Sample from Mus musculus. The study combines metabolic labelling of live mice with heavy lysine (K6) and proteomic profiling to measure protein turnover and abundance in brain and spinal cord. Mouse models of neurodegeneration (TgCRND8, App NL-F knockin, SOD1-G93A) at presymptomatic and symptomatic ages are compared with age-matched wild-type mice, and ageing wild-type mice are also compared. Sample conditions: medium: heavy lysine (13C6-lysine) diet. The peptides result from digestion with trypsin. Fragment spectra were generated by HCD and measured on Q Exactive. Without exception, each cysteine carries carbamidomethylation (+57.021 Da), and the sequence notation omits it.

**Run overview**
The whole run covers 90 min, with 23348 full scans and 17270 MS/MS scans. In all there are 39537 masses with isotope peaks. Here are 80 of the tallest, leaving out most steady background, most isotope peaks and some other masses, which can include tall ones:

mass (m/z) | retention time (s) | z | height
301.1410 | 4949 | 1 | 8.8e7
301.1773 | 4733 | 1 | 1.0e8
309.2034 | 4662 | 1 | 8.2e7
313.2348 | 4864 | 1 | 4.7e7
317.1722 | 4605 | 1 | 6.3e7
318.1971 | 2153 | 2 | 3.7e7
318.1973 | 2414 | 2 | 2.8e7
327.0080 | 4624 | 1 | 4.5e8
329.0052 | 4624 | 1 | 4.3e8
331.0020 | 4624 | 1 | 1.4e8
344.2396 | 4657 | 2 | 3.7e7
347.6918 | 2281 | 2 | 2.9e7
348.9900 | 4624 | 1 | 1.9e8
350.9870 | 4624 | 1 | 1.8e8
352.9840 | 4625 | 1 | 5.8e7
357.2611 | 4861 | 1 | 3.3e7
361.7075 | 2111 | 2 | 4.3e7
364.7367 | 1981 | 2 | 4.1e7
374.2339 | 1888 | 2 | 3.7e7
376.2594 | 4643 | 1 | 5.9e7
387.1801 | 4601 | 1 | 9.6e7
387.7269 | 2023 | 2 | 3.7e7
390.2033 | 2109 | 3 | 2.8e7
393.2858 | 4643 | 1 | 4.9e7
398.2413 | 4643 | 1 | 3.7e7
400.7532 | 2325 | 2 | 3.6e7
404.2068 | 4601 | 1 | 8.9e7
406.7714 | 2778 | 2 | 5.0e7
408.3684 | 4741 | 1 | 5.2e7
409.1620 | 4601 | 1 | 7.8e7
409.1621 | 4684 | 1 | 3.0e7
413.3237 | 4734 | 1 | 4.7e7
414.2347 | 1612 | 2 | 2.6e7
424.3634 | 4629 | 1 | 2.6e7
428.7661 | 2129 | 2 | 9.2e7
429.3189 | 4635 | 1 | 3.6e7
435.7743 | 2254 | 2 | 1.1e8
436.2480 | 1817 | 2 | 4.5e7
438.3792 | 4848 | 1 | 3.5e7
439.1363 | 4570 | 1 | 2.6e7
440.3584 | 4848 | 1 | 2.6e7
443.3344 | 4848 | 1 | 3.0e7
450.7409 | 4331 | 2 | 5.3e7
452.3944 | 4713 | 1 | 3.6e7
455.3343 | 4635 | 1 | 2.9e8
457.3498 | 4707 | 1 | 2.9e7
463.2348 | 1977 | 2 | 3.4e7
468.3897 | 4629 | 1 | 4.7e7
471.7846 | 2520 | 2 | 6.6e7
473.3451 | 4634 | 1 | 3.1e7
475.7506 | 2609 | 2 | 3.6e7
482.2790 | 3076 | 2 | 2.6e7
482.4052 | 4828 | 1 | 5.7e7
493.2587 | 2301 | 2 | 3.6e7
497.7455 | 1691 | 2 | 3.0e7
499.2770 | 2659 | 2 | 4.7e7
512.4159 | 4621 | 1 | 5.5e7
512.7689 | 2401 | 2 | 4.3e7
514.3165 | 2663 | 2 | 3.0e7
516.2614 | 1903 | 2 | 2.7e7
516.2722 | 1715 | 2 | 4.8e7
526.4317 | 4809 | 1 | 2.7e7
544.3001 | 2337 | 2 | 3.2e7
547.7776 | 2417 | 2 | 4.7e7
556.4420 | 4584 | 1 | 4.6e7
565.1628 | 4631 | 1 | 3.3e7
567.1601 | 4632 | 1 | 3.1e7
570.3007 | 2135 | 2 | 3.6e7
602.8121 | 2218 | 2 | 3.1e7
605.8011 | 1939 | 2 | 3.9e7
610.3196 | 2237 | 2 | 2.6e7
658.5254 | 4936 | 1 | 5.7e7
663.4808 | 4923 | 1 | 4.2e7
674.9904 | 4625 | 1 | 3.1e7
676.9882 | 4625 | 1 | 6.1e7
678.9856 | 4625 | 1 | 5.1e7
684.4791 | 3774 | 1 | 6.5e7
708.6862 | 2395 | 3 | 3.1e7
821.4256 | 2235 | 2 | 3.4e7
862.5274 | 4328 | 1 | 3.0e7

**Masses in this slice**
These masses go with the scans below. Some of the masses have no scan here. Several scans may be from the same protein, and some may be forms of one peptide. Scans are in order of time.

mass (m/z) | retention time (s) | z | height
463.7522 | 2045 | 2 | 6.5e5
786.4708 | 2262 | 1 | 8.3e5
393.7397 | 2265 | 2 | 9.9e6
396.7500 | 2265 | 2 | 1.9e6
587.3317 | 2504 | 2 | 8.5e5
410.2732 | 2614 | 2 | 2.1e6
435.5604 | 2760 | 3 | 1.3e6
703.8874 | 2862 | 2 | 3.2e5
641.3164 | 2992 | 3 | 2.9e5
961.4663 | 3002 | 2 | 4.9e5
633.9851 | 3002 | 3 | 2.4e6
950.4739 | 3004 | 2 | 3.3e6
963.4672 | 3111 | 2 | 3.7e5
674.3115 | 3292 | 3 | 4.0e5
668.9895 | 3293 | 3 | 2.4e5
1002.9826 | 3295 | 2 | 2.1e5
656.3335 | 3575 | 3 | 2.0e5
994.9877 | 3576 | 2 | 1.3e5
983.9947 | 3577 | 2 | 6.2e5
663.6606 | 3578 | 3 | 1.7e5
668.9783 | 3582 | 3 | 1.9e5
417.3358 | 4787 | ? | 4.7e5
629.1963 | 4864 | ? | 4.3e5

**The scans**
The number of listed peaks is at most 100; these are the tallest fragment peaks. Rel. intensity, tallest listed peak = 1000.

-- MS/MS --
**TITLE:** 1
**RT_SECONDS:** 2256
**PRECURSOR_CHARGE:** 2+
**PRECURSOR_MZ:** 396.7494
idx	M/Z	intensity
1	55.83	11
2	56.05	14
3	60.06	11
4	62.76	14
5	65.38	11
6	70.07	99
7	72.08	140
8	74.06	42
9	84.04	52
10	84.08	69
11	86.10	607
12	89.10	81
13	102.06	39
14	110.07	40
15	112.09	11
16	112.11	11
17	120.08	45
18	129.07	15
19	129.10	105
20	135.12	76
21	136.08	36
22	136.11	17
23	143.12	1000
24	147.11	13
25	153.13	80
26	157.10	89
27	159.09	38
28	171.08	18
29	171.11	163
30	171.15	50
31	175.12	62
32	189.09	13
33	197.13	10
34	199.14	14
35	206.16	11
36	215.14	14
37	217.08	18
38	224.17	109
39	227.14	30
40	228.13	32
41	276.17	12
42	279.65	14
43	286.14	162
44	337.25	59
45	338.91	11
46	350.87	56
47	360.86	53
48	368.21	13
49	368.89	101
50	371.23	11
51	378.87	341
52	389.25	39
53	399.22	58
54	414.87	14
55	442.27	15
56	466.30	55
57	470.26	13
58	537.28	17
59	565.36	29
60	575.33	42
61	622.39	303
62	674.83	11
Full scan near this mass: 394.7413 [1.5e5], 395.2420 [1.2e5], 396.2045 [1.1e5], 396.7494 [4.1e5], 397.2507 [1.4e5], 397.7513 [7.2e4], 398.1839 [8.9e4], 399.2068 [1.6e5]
Assignments:
143.12 → a_2
86.10 → L/I immonium
622.39 → y_6
171.11 → b_2
286.14 → int(GVE)
72.08 → V immonium
224.17 → y_2
129.10 → int(GV-CO)
157.10 → int(GV)
153.13 → y_1
135.12 → y_1-H2O
337.25 → y_3
399.22 → int(LGVE)
466.30 → y_4
84.04 → E-H2O immonium
102.06 → E immonium
228.13 → b_3
136.11 → y_1-NH3
206.16 → y_2-H2O
Best candidate: GLGVEIAK[+6.0201]
Chance of being right: 0.99
Source protein: Ubiquitin-like modifier-activating enzyme 1 (Uba1, Q02053) (or a close relative)

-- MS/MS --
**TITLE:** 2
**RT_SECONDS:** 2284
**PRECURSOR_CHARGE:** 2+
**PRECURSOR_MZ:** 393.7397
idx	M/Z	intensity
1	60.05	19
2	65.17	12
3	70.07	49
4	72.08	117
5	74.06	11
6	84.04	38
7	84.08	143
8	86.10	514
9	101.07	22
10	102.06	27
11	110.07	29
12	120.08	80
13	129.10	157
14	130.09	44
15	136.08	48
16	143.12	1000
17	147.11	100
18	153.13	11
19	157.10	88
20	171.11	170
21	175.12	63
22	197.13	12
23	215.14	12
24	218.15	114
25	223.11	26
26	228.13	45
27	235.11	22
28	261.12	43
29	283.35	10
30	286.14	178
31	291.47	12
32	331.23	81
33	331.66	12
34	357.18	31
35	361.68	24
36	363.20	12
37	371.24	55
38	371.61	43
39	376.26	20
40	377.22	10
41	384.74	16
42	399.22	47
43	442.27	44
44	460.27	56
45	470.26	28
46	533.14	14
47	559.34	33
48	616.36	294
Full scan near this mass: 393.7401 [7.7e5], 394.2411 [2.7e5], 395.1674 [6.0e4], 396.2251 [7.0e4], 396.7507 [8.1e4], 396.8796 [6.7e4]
Relative to scan 1, the neutral mass is about 6.02 Da lighter. Recurring here: scan 1's b_2 and b_3. Shifted by that mass: that scan's y_1 to 147.11, y_2 to 218.15, y_3 to 331.23, y_4 to 460.27, y_6 to 616.36.
Assignments:
143.12 → a_2
86.10 → L/I immonium
616.36 → y_6
286.14 → int(GVE)
171.11 → b_2
129.10 → y_1-H2O
84.08 → K-NH3 immonium
72.08 → V immonium
218.15 → y_2
147.11 → y_1
157.10 → int(GV)
331.23 → y_3
460.27 → y_4
399.22 → int(LGVE)
228.13 → b_3
130.09 → y_1-NH3
442.27 → y_4-H2O
84.04 → E-H2O immonium
559.34 → y_5
102.06 → E immonium
384.74 → p-H2O++
Best candidate: GLGVEIAK
Chance of being right: 0.99
Source protein: Ubiquitin-like modifier-activating enzyme 1 (Uba1, Q02053) (or a close relative)

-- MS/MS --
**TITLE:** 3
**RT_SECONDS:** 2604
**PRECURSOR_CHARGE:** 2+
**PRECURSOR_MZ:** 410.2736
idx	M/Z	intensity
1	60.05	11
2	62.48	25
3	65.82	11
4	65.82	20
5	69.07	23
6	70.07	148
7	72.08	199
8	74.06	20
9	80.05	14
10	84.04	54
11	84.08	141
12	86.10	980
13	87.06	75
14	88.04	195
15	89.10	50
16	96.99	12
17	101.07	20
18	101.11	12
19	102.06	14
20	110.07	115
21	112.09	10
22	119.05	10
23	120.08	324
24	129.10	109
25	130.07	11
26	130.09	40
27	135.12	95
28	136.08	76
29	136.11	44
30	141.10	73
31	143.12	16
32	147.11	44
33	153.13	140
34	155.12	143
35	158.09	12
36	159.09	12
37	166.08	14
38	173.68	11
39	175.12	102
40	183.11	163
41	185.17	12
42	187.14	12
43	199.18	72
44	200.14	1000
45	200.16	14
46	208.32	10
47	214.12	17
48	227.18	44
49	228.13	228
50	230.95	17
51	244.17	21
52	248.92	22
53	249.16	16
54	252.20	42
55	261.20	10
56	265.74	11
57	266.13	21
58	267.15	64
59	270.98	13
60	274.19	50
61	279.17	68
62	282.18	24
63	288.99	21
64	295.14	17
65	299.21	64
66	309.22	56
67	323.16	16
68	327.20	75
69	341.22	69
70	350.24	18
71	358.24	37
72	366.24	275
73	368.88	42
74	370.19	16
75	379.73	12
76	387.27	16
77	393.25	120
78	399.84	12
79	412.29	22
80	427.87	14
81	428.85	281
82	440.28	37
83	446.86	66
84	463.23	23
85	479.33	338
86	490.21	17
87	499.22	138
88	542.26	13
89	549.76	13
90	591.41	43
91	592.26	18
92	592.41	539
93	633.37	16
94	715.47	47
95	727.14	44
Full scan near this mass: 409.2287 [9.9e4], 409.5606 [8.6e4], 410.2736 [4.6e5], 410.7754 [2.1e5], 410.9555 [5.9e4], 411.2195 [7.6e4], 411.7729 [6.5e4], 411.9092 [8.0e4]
Assignments:
200.14 → a_2
86.10 → L/I immonium
592.41 → y_6
479.33 → y_5
366.24 → y_4
228.13 → b_2
72.08 → V immonium
153.13 → y_1
135.12 → y_1-H2O
327.20 → int(LGGV)
87.06 → a_1
199.18 → int(II-CO)
341.22 → b_3
309.22 → y_3
227.18 → int(II)
136.11 → y_1-NH3
252.20 → y_2
214.12 → int(GGV)
Best candidate: NIILGGVK[+6.0201]
Chance of being right: 0.99
Source protein: Ubiquitin-like modifier-activating enzyme 1 (Uba1, Q02053) (or a close relative)

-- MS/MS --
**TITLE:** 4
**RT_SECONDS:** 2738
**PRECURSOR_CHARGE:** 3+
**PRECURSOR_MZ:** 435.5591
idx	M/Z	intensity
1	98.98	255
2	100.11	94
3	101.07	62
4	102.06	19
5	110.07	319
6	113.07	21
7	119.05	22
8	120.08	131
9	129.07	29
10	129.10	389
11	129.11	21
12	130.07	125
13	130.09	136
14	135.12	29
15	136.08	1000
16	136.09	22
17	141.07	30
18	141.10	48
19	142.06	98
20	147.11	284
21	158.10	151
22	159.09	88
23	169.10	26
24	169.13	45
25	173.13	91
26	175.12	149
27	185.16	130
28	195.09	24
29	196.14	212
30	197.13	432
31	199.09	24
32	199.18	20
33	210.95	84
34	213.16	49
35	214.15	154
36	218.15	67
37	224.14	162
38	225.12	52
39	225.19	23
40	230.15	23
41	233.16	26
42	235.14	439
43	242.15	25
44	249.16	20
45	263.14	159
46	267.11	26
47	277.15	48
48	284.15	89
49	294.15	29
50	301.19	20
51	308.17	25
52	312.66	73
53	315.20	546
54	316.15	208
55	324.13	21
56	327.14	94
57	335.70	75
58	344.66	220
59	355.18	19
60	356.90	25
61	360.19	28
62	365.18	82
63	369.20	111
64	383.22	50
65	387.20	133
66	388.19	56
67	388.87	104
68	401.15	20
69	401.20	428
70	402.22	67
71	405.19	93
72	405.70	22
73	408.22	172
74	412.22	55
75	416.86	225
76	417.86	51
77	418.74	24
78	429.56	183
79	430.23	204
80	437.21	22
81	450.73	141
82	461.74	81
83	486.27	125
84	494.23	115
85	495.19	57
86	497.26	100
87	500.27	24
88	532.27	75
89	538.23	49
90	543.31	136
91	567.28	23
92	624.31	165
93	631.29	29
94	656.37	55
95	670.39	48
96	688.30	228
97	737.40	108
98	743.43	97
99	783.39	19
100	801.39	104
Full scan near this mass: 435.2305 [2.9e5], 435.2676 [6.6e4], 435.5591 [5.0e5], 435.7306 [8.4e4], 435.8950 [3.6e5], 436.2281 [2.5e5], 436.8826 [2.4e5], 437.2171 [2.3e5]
Assignments:
136.08 → Y immonium
235.14 → int(YV-CO)
401.20 → y_7++
129.10 → y_1-H2O
110.07 → H immonium
147.11 → y_1
688.30 → y_6
344.66 → y_6++
316.15 → y_5++
430.23 → y_4-CH4SO
429.56 → p-H2O+++
624.31 → y_6-CH4SO
224.14 → b_2-H2O
263.14 → int(YV)
214.15 → a_2
450.73 → y_8++
130.09 → y_1-NH3
387.20 → b_3-H2O
185.16 → int(VL-CO)
486.27 → b_4-H2O
494.23 → y_4
369.20 → y_7-CH4SO++
737.40 → y_7-CH4SO
801.39 → y_7
497.26 → b_9-H2O++
284.15 → y_5-CH4SO++
365.18 → y_3
461.74 → b_8-H2O++
532.27 → y_9++
312.66 → y_6-CH4SO++
101.07 → a_1
388.19 → b_3-NH3
656.37 → b_6-H2O
225.12 → b_2-NH3
213.16 → int(VL)
277.15 → int(LY)
294.15 → y_2
631.29 → y_5
267.11 → int(HE)
308.17 → int(LGH)
242.15 → b_2
500.27 → y_9-CH4SO++
195.09 → int(GH)
418.74 → y_8-CH4SO++
567.28 → y_5-CH4SO
230.15 → y_2-CH4SO
437.21 → int(LGHE)
324.13 → int(GHE)
249.16 → int(LY-CO)
301.19 → y_3-CH4SO
102.06 → E immonium
355.18 → y_9+++
783.39 → y_7-H2O
Best candidate: QLYVLGHEAM[+15.9949]K
Chance of being right: 0.99
Source protein: Ubiquitin-like modifier-activating enzyme 1 (Uba1, Q02053) (or a close relative)

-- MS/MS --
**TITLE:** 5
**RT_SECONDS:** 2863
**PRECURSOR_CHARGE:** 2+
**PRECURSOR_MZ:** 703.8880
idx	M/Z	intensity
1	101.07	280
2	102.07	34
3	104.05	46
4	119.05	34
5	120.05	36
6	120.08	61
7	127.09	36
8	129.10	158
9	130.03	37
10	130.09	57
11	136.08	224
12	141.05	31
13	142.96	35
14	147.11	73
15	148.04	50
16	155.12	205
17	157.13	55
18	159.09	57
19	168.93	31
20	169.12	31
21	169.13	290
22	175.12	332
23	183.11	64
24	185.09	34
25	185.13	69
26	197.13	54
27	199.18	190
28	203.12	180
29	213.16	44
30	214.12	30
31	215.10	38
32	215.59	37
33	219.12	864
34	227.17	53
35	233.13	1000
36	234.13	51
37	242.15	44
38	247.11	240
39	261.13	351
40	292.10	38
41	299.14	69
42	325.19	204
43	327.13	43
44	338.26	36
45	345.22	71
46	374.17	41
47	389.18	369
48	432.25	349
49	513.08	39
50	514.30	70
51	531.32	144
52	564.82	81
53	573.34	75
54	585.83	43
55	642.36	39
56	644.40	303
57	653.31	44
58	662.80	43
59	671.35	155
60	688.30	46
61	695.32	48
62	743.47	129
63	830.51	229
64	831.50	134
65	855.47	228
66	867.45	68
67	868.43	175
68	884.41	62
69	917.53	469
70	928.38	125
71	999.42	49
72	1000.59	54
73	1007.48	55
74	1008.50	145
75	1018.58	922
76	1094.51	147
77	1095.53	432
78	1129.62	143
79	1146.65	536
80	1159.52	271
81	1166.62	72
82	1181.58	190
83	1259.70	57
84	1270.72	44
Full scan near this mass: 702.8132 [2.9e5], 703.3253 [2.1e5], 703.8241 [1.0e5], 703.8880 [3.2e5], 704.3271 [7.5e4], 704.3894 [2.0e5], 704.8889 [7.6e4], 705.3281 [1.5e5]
Assignments:
233.13 → a_2
1018.58 → y_10
1146.65 → y_11
917.53 → y_9
389.18 → b_3
261.13 → b_2
432.25 → y_4
175.12 → y_1
644.40 → y_6
101.07 → Q immonium
830.51 → y_8
325.19 → b_3-CH4SO
531.32 → y_5
1129.62 → y_11-NH3
743.47 → y_7
564.82 → y_11-H2O++
345.22 → y_3
514.30 → y_5-NH3
1000.59 → y_10-H2O
197.13 → b_2-CH4SO
104.05 → M immonium
242.15 → int(LQ)
213.16 → int(VL)
120.05 → a_1
Best candidate: M[+15.9949]LQTSSVLVSGLR
Chance of being right: 0.99
Source protein: Ubiquitin-like modifier-activating enzyme 1 (Uba1, Q02053)

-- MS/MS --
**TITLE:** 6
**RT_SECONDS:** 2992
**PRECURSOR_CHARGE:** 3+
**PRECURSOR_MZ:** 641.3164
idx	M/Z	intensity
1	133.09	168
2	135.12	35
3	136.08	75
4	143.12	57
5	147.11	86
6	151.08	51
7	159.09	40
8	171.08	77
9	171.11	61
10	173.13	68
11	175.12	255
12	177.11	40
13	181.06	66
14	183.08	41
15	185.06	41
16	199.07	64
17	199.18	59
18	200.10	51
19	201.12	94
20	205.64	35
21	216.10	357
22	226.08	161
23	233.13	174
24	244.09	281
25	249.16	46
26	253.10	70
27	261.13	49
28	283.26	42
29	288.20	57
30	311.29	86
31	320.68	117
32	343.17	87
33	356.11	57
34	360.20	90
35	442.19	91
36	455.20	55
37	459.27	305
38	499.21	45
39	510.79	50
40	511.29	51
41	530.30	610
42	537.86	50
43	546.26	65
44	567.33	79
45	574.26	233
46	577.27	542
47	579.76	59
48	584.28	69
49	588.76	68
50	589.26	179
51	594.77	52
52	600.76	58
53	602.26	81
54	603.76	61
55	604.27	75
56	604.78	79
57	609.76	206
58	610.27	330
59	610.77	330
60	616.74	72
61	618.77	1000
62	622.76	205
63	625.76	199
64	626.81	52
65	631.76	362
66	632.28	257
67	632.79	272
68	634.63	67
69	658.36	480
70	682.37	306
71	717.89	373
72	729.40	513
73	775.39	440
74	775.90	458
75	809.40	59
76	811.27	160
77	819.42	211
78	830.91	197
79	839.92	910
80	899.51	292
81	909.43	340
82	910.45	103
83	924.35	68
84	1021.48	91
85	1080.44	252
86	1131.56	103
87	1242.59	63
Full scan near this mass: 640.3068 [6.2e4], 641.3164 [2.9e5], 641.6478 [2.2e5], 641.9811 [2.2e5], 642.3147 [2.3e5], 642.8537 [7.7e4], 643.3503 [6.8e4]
Assignments:
839.92 → y_16++
530.30 → y_5
729.40 → y_7
658.36 → y_6
775.90 → y_15++ isotope
775.39 → y_15++
717.89 → y_14++
216.10 → a_2
682.37 → y_13++
459.27 → y_4
899.51 → y_9
244.09 → b_2
175.12 → y_1
1080.44 → b_10
830.91 → y_16-H2O++
226.08 → b_2-H2O
811.27 → b_7
360.20 → y_3
343.17 → y_3-NH3
924.35 → b_8
171.11 → int(GL)
143.12 → int(GL-CO)
356.11 → b_3-NH3
200.10 → int(AQ)
Best candidate: NEEDATELVGLAQAVNAR with a sodium ion in place of a proton (+21.982 Da); the site is not settled
Chance of being right: 0.90
Source protein: Ubiquitin-like modifier-activating enzyme 1 (Uba1, Q02053)

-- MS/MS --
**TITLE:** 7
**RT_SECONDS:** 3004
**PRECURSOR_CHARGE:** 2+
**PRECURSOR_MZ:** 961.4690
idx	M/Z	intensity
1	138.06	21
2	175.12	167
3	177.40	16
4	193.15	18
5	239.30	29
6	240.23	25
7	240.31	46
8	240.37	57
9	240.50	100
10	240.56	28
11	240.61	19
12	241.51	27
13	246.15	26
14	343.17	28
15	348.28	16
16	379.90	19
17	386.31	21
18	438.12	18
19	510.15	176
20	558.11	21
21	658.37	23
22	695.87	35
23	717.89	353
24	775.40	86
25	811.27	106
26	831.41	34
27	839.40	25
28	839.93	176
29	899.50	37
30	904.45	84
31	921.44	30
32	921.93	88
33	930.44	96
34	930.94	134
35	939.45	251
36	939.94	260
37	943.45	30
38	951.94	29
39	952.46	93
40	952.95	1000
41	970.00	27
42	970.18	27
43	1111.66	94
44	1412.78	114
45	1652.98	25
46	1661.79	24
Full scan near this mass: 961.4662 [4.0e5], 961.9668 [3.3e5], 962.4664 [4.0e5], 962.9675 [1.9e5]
Assignments: nothing assigned
Best candidate: not identified

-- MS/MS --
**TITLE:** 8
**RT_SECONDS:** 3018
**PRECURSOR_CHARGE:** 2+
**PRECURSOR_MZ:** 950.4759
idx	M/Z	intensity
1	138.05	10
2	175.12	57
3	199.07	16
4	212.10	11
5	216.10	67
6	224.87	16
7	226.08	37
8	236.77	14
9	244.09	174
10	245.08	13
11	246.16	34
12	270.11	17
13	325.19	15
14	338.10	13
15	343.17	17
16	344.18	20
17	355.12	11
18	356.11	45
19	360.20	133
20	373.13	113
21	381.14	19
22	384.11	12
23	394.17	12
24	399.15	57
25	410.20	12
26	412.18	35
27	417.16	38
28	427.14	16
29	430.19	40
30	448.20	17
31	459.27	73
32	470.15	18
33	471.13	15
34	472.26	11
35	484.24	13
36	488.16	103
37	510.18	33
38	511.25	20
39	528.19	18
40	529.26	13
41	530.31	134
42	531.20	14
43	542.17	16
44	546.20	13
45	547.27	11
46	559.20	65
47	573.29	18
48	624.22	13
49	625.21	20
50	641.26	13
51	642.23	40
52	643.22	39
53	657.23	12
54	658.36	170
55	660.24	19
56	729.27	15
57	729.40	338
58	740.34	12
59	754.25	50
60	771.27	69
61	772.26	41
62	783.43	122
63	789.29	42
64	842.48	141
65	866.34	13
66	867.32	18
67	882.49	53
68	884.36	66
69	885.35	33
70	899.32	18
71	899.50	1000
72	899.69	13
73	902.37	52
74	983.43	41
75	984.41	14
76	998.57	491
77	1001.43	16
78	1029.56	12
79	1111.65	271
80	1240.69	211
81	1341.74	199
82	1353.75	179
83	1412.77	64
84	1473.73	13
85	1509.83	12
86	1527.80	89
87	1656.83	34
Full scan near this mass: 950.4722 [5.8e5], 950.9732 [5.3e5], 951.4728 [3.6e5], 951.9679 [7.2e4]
Compared with scan 6, the neutral mass is about 21.99 Da lighter. Shared peaks include scan 6's b_2, y_1, y_3, y_4, y_5, y_6, y_7 and y_9. Shifted by that mass: scan 6's b_7 to 789.29, b_8 to 902.37.
Assignments:
899.50 → y_9
998.57 → y_10
729.40 → y_7
1111.65 → y_11
1240.69 → y_12
1341.74 → y_13
244.09 → b_2
658.36 → y_6
842.48 → y_8
530.31 → y_5
360.20 → y_3
373.13 → b_3
488.16 → b_4
1527.80 → y_15
459.27 → y_4
771.27 → b_7-H2O
216.10 → a_2
884.36 → b_8-H2O
559.20 → b_5
1412.77 → y_14
175.12 → y_1
902.37 → b_8
356.11 → b_3-NH3
789.29 → b_7
983.43 → b_9-H2O
772.26 → b_7-NH3
642.23 → b_6-H2O
643.22 → b_6-NH3
417.16 → int(EDAT)
226.08 → b_2-H2O
246.16 → y_2
1656.83 → y_16
885.35 → b_8-NH3
344.18 → int(TEL)
660.24 → b_6
470.15 → b_4-H2O
343.17 → y_3-NH3
1001.43 → b_9
542.17 → b_5-NH3
471.13 → b_4-NH3
984.41 → b_9-NH3
531.20 → a_5
245.08 → int(ED)
355.12 → b_3-H2O
Best candidate: NEEDATELVGLAQAVNAR
Chance of being right: 0.99
Source protein: Ubiquitin-like modifier-activating enzyme 1 (Uba1, Q02053)

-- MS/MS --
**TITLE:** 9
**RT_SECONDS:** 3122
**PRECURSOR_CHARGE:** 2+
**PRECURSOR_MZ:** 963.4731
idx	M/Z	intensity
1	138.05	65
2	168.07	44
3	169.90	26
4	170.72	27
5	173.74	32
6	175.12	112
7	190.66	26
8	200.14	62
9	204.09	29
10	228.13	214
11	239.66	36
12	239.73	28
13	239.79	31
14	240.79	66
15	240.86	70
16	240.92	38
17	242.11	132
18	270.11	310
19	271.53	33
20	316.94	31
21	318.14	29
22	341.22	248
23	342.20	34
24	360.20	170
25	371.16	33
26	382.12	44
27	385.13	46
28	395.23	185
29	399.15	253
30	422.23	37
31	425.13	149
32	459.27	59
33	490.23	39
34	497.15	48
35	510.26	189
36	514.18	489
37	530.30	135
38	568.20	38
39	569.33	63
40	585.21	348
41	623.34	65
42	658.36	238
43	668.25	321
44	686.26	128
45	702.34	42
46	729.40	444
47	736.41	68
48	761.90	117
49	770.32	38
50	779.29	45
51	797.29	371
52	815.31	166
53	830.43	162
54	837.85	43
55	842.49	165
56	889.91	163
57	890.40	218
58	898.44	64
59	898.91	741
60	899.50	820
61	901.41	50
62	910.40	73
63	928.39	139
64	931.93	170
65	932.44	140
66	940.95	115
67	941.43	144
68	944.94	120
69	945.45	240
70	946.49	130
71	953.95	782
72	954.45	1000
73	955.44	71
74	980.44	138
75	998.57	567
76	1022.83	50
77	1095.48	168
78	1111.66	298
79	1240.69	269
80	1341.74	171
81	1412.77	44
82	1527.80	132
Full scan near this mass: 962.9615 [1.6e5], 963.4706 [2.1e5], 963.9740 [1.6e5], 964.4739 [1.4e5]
Against scan 8, this peptide measures about 25.99 Da heavier. The peaks in common include that scan's y_8, y_9, y_10, y_11, y_12, y_13, y_14 and y_15.
Assignments:
899.50 → y_9
998.57 → y_10
514.18 → b_4
729.40 → y_7
797.29 → b_7-H2O
585.21 → b_5
668.25 → b_6-H2O
270.11 → b_2
1111.66 → y_11
1240.69 → y_12
399.15 → b_3
341.22 → int(VGLA)
658.36 → y_6
1341.74 → y_13
360.20 → y_3
815.31 → b_7
842.49 → y_8
928.39 → b_8
530.30 → y_5
1527.80 → y_15
242.11 → a_2
686.26 → b_6
175.12 → y_1
459.27 → y_4
497.15 → b_4-NH3
382.12 → b_3-NH3
1412.77 → y_14
568.20 → b_5-NH3
371.16 → a_3
Best candidate: [+26.0157]-NEEDATELVGLAQAVNAR
Chance of being right: 0.90
Source protein: Ubiquitin-like modifier-activating enzyme 1 (Uba1, Q02053)

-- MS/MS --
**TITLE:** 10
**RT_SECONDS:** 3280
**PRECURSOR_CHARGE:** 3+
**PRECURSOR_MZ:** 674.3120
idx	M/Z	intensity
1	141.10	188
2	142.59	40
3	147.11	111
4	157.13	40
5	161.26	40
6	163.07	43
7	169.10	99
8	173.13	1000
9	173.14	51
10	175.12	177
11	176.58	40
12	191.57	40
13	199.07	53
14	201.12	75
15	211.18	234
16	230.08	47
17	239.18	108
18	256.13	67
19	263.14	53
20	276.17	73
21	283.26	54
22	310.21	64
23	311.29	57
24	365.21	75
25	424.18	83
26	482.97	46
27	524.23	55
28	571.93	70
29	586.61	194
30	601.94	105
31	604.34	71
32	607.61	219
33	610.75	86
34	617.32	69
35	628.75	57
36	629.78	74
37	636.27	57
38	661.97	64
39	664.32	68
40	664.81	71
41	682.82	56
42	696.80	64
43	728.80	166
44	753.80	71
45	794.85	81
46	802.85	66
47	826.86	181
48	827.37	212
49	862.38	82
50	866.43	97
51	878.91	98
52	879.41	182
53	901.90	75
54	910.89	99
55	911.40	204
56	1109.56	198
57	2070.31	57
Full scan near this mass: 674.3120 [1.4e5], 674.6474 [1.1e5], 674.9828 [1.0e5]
Assignments:
173.13 → a_2
607.61 → y_16+++
827.37 → y_14++ isotope
911.40 → y_16++ isotope
879.41 → y_16-CH4SO++ isotope
826.86 → y_14++
147.11 → y_1
910.89 → y_16++
878.91 → y_16-CH4SO++
862.38 → y_15++
365.21 → y_3
201.12 → b_2
901.90 → y_16-H2O++
664.32 → y_6-CH4SO
256.13 → int(PAS)
Best candidate: SLPASLVEPDFVM[+15.9949]TDFAK + a calcium ion in place of two protons (+37.947 Da) (site open)
Chance of being right: 0.40
Source protein: Ubiquitin-like modifier-activating enzyme 1 (Uba1, Q02053), if the peptide is right

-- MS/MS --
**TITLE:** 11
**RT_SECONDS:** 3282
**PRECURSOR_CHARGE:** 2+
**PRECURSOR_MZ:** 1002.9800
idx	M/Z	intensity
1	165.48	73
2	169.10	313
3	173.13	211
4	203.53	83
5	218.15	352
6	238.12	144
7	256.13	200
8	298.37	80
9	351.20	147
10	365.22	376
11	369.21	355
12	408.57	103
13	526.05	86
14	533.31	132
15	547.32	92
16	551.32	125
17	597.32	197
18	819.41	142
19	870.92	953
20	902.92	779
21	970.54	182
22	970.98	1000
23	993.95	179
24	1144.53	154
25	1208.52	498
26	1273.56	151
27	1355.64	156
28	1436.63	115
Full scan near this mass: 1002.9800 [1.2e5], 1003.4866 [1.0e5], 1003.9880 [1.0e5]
Assignments:
970.98 → p-CH4SO++
870.92 → y_16-CH4SO++
902.92 → y_16++
1208.52 → y_10
365.22 → y_3
369.21 → b_4
218.15 → y_2
169.10 → int(PA)
173.13 → a_2
256.13 → int(PAS)
597.32 → int(PASLVE)
1144.53 → y_10-CH4SO
1273.56 → y_11-CH4SO
351.20 → b_4-H2O
238.12 → int(PAS-H2O)
551.32 → b_6-H2O
1436.63 → y_12
Best candidate: SLPASLVEPDFVM[+15.9949]TDFAK plus a sodium ion in place of a proton (+21.982 Da), site not determined
Chance of being right: 0.40
Source protein: Ubiquitin-like modifier-activating enzyme 1 (Uba1, Q02053), if the peptide is right

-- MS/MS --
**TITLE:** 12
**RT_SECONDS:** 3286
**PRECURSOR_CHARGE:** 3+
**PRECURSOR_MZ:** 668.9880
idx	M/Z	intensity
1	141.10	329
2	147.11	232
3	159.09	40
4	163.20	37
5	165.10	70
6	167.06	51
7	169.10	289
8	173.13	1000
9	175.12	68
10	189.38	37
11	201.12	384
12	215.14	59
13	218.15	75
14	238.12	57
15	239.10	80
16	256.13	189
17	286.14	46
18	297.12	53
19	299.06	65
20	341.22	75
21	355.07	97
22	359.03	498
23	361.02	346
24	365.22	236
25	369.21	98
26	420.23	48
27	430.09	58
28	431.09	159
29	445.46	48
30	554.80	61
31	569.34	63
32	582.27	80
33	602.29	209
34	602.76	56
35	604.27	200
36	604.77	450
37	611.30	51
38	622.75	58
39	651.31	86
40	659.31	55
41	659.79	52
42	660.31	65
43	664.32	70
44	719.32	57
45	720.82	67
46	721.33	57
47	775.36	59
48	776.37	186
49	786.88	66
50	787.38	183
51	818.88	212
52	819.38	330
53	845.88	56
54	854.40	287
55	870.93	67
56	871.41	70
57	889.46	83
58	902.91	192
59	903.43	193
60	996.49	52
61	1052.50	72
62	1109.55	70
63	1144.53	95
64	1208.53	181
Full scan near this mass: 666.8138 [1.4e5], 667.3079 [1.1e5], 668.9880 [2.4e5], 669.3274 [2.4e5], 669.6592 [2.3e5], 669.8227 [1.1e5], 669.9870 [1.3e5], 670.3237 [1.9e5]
Assignments:
173.13 → a_2
604.77 → y_10++
201.12 → b_2
819.38 → y_14++ isotope
854.40 → y_15++
365.22 → y_3
147.11 → y_1
818.88 → y_14++
602.29 → y_16+++
256.13 → int(PAS)
1208.53 → y_10
369.21 → b_4
1144.53 → y_10-CH4SO
341.22 → a_4
218.15 → y_2
664.32 → y_6-CH4SO
786.88 → y_14-CH4SO++
775.36 → y_13++
238.12 → int(PAS-H2O)
845.88 → y_15-NH3++
Best candidate: SLPASLVEPDFVM[+15.9949]TDFAK with a sodium ion in place of a proton (+21.982 Da); the site is not settled
Chance of being right: 0.40
Source protein: Ubiquitin-like modifier-activating enzyme 1 (Uba1, Q02053), if the peptide is right

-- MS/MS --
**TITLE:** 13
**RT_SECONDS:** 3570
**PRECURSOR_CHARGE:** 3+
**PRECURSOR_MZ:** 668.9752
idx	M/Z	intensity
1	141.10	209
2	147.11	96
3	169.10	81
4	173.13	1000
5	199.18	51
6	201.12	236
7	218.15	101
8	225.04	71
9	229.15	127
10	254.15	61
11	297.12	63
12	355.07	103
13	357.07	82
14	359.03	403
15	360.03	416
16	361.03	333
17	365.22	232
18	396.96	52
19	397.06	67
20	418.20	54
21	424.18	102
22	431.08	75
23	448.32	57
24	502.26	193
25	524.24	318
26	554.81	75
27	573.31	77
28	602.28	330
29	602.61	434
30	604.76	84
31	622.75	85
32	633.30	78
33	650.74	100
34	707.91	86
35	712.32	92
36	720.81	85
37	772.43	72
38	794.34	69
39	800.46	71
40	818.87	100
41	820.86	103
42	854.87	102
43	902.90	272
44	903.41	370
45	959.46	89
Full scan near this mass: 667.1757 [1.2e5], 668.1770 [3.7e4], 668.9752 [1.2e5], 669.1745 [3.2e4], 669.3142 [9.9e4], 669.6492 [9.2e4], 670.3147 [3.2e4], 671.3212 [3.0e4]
Assignments:
173.13 → a_2
602.61 → y_16+++ isotope
903.41 → y_16++ isotope
602.28 → y_16+++
902.90 → y_16++
201.12 → b_2
365.22 → y_3
218.15 → y_2
818.87 → y_14++
147.11 → y_1
959.46 → y_17++
604.76 → y_10++
Best candidate: SLPASLVEPDFVMTDFAK and a calcium ion in place of two protons (+37.947 Da), position not fixed by the fragments
Chance of being right: 0.40
Source protein: Ubiquitin-like modifier-activating enzyme 1 (Uba1, Q02053), if the peptide is right

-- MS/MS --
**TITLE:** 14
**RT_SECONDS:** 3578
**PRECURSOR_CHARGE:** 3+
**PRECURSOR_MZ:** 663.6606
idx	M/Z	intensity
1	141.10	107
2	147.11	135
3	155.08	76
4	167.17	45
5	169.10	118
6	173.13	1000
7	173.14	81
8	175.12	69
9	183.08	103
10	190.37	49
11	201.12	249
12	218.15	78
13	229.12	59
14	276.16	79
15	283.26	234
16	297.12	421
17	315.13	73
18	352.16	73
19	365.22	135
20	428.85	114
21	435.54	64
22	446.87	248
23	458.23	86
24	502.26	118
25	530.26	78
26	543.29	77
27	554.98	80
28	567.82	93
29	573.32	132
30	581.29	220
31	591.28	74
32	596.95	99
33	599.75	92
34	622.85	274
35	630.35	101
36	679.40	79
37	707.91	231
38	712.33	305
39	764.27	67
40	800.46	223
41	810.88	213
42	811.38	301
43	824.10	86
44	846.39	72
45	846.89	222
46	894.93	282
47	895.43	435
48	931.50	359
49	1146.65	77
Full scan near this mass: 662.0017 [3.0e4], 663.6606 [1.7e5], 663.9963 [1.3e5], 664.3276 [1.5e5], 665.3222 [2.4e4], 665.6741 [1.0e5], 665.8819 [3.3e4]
Assignments:
173.13 → a_2
895.43 → y_16++ isotope
712.33 → y_6
811.38 → y_14++ isotope
894.93 → y_16++
201.12 → b_2
581.29 → y_5
810.88 → y_14++
365.22 → y_3
147.11 → y_1
218.15 → y_2
Best candidate: SLPASLVEPDFVMTDFAK with a sodium ion in place of a proton (+21.982 Da); the site is not settled
Chance of being right: 0.40
Source protein: Ubiquitin-like modifier-activating enzyme 1 (Uba1, Q02053), if the peptide is right

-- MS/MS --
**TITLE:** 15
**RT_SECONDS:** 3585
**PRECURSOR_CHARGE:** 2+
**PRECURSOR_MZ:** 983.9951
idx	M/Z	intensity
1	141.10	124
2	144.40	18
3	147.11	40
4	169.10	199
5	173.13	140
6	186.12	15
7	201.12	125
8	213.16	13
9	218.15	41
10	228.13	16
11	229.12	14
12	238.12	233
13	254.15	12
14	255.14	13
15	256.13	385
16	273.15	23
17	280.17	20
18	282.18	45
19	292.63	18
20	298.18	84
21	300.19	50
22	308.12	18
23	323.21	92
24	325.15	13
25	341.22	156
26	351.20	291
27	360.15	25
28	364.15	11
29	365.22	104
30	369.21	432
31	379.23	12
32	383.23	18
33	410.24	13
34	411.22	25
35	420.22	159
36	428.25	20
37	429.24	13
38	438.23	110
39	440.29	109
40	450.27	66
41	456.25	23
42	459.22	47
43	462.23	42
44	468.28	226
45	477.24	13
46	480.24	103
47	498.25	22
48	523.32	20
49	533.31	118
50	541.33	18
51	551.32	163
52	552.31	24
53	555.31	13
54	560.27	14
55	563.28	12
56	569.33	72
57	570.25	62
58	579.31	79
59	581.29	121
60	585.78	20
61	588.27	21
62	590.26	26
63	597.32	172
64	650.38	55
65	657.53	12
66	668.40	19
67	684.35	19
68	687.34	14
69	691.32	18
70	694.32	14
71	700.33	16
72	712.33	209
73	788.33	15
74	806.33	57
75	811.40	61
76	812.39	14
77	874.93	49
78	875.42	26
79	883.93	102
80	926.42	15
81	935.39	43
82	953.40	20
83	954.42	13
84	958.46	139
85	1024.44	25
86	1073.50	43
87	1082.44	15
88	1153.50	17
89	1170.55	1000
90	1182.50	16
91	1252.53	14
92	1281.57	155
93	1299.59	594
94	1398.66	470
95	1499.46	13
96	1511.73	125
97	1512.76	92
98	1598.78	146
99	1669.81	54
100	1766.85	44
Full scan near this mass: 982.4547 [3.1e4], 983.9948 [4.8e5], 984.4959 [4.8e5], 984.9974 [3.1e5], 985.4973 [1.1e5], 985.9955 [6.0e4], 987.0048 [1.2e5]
Assignments:
1170.55 → y_10
1299.59 → y_11
1398.66 → y_12
369.21 → b_4
256.13 → int(PAS)
351.20 → b_4-H2O
238.12 → int(PAS-H2O)
468.28 → int(PASLV)
712.33 → y_6
169.10 → int(PA)
597.32 → int(PASLVE)
551.32 → b_6-H2O
341.22 → a_4
1281.57 → y_11-H2O
1598.78 → y_14
173.13 → a_2
958.46 → y_8
1511.73 → y_13
201.12 → b_2
141.10 → int(PA-CO)
581.29 → y_5
438.23 → b_5-H2O
365.22 → y_3
480.24 → y_4
883.93 → y_16++
298.18 → b_3
569.33 → b_6
811.40 → y_7
650.38 → b_7-H2O
1669.81 → y_15
300.19 → int(SLV)
874.93 → y_16-H2O++
459.22 → int(PDFV)
282.18 → int(LPA)
1766.85 → y_16
1073.50 → y_9
462.23 → y_4-H2O
218.15 → y_2
147.11 → y_1
590.26 → int(PDFVM)
875.42 → y_16-NH3++
360.15 → int(PDF)
456.25 → b_5
428.25 → a_5
585.78 → y_10++
280.17 → b_3-H2O
668.40 → b_7
691.32 → y_12-NH3++
541.33 → a_6
694.32 → y_6-H2O
229.12 → int(VE)
429.24 → int(SLVE)
213.16 → int(LV)
563.28 → y_5-H2O
364.15 → int(TDF)
Best candidate: SLPASLVEPDFVMTDFAK
Chance of being right: 0.99
Source protein: Ubiquitin-like modifier-activating enzyme 1 (Uba1, Q02053)

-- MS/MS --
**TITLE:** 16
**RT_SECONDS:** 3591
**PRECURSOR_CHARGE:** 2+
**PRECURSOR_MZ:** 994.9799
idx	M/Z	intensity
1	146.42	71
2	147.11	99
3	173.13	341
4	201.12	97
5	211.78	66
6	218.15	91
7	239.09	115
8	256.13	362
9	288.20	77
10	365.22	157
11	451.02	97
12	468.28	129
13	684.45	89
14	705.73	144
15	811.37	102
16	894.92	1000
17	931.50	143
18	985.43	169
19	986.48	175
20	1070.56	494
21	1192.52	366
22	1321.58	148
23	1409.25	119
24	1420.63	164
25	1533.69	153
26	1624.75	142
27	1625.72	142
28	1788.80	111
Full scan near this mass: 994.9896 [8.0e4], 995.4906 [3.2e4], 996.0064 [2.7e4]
Assignments:
894.92 → y_16++
1192.52 → y_10
256.13 → int(PAS)
173.13 → a_2
986.48 → p-NH3++
1420.63 → y_12
365.22 → y_3
1321.58 → y_11
1624.75 → b_15
468.28 → int(PASLV)
147.11 → y_1
201.12 → b_2
218.15 → y_2
Best candidate: SLPASLVEPDFVMTDFAK with a sodium ion in place of a proton (+21.982 Da); the site is not settled
Chance of being right: 0.40
Source protein: Ubiquitin-like modifier-activating enzyme 1 (Uba1, Q02053), if the peptide is right

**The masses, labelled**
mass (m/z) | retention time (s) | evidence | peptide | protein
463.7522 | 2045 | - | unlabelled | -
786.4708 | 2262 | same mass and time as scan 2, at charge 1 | GLGVEIAK | Uba1 (or a close relative)
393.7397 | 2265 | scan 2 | GLGVEIAK | Uba1 (or a close relative)
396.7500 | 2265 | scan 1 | GLGVEIAK[+6.0201] | Uba1 (or a close relative)
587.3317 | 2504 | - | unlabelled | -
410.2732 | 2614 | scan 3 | NIILGGVK[+6.0201] | Uba1 (or a close relative)
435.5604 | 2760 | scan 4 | QLYVLGHEAM[+15.9949]K | Uba1 (or a close relative)
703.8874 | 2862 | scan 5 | M[+15.9949]LQTSSVLVSGLR | Uba1
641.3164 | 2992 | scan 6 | NEEDATELVGLAQAVNAR with a sodium ion in place of a proton (+21.982 Da); the site is not settled | Uba1
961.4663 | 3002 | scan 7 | unlabelled | -
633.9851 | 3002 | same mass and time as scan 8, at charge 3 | NEEDATELVGLAQAVNAR | Uba1
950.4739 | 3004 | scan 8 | NEEDATELVGLAQAVNAR | Uba1
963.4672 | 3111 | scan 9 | [+26.0157]-NEEDATELVGLAQAVNAR | Uba1
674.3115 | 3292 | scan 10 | SLPASLVEPDFVM[+15.9949]TDFAK and a calcium ion in place of two protons (+37.947 Da), position not fixed by the fragments (only a guess) | Uba1, if the peptide is right
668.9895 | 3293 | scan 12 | SLPASLVEPDFVM[+15.9949]TDFAK plus a sodium ion in place of a proton (+21.982 Da), site not determined (only a guess) | Uba1, if the peptide is right
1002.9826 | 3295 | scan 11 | SLPASLVEPDFVM[+15.9949]TDFAK and a sodium ion in place of a proton (+21.982 Da), position not fixed by the fragments (only a guess) | Uba1, if the peptide is right
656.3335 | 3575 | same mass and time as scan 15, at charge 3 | SLPASLVEPDFVMTDFAK | Uba1
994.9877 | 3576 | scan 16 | SLPASLVEPDFVMTDFAK plus a sodium ion in place of a proton (+21.982 Da), site not determined (only a guess) | Uba1, if the peptide is right
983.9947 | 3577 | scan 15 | SLPASLVEPDFVMTDFAK | Uba1
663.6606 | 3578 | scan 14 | SLPASLVEPDFVMTDFAK + a sodium ion in place of a proton (+21.982 Da) (site open) (only a guess) | Uba1, if the peptide is right
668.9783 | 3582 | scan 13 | SLPASLVEPDFVMTDFAK, carrying a calcium ion in place of two protons (+37.947 Da) at an undetermined site (only a guess) | Uba1, if the peptide is right
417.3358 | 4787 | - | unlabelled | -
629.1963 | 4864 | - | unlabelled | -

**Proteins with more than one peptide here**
- Scans 1, 2, 3, 4, 5, 6, 8, 9 and 15: 6 peptides of Ubiquitin-like modifier-activating enzyme 1 (Uba1, Q02053). These scans cover residues 58-97, 305-322 and 351-368 of its 1058 residues. 3 of the peptides could also come from a close relative. Scans 10, 11, 12, 13, 14 and 16 may belong here too.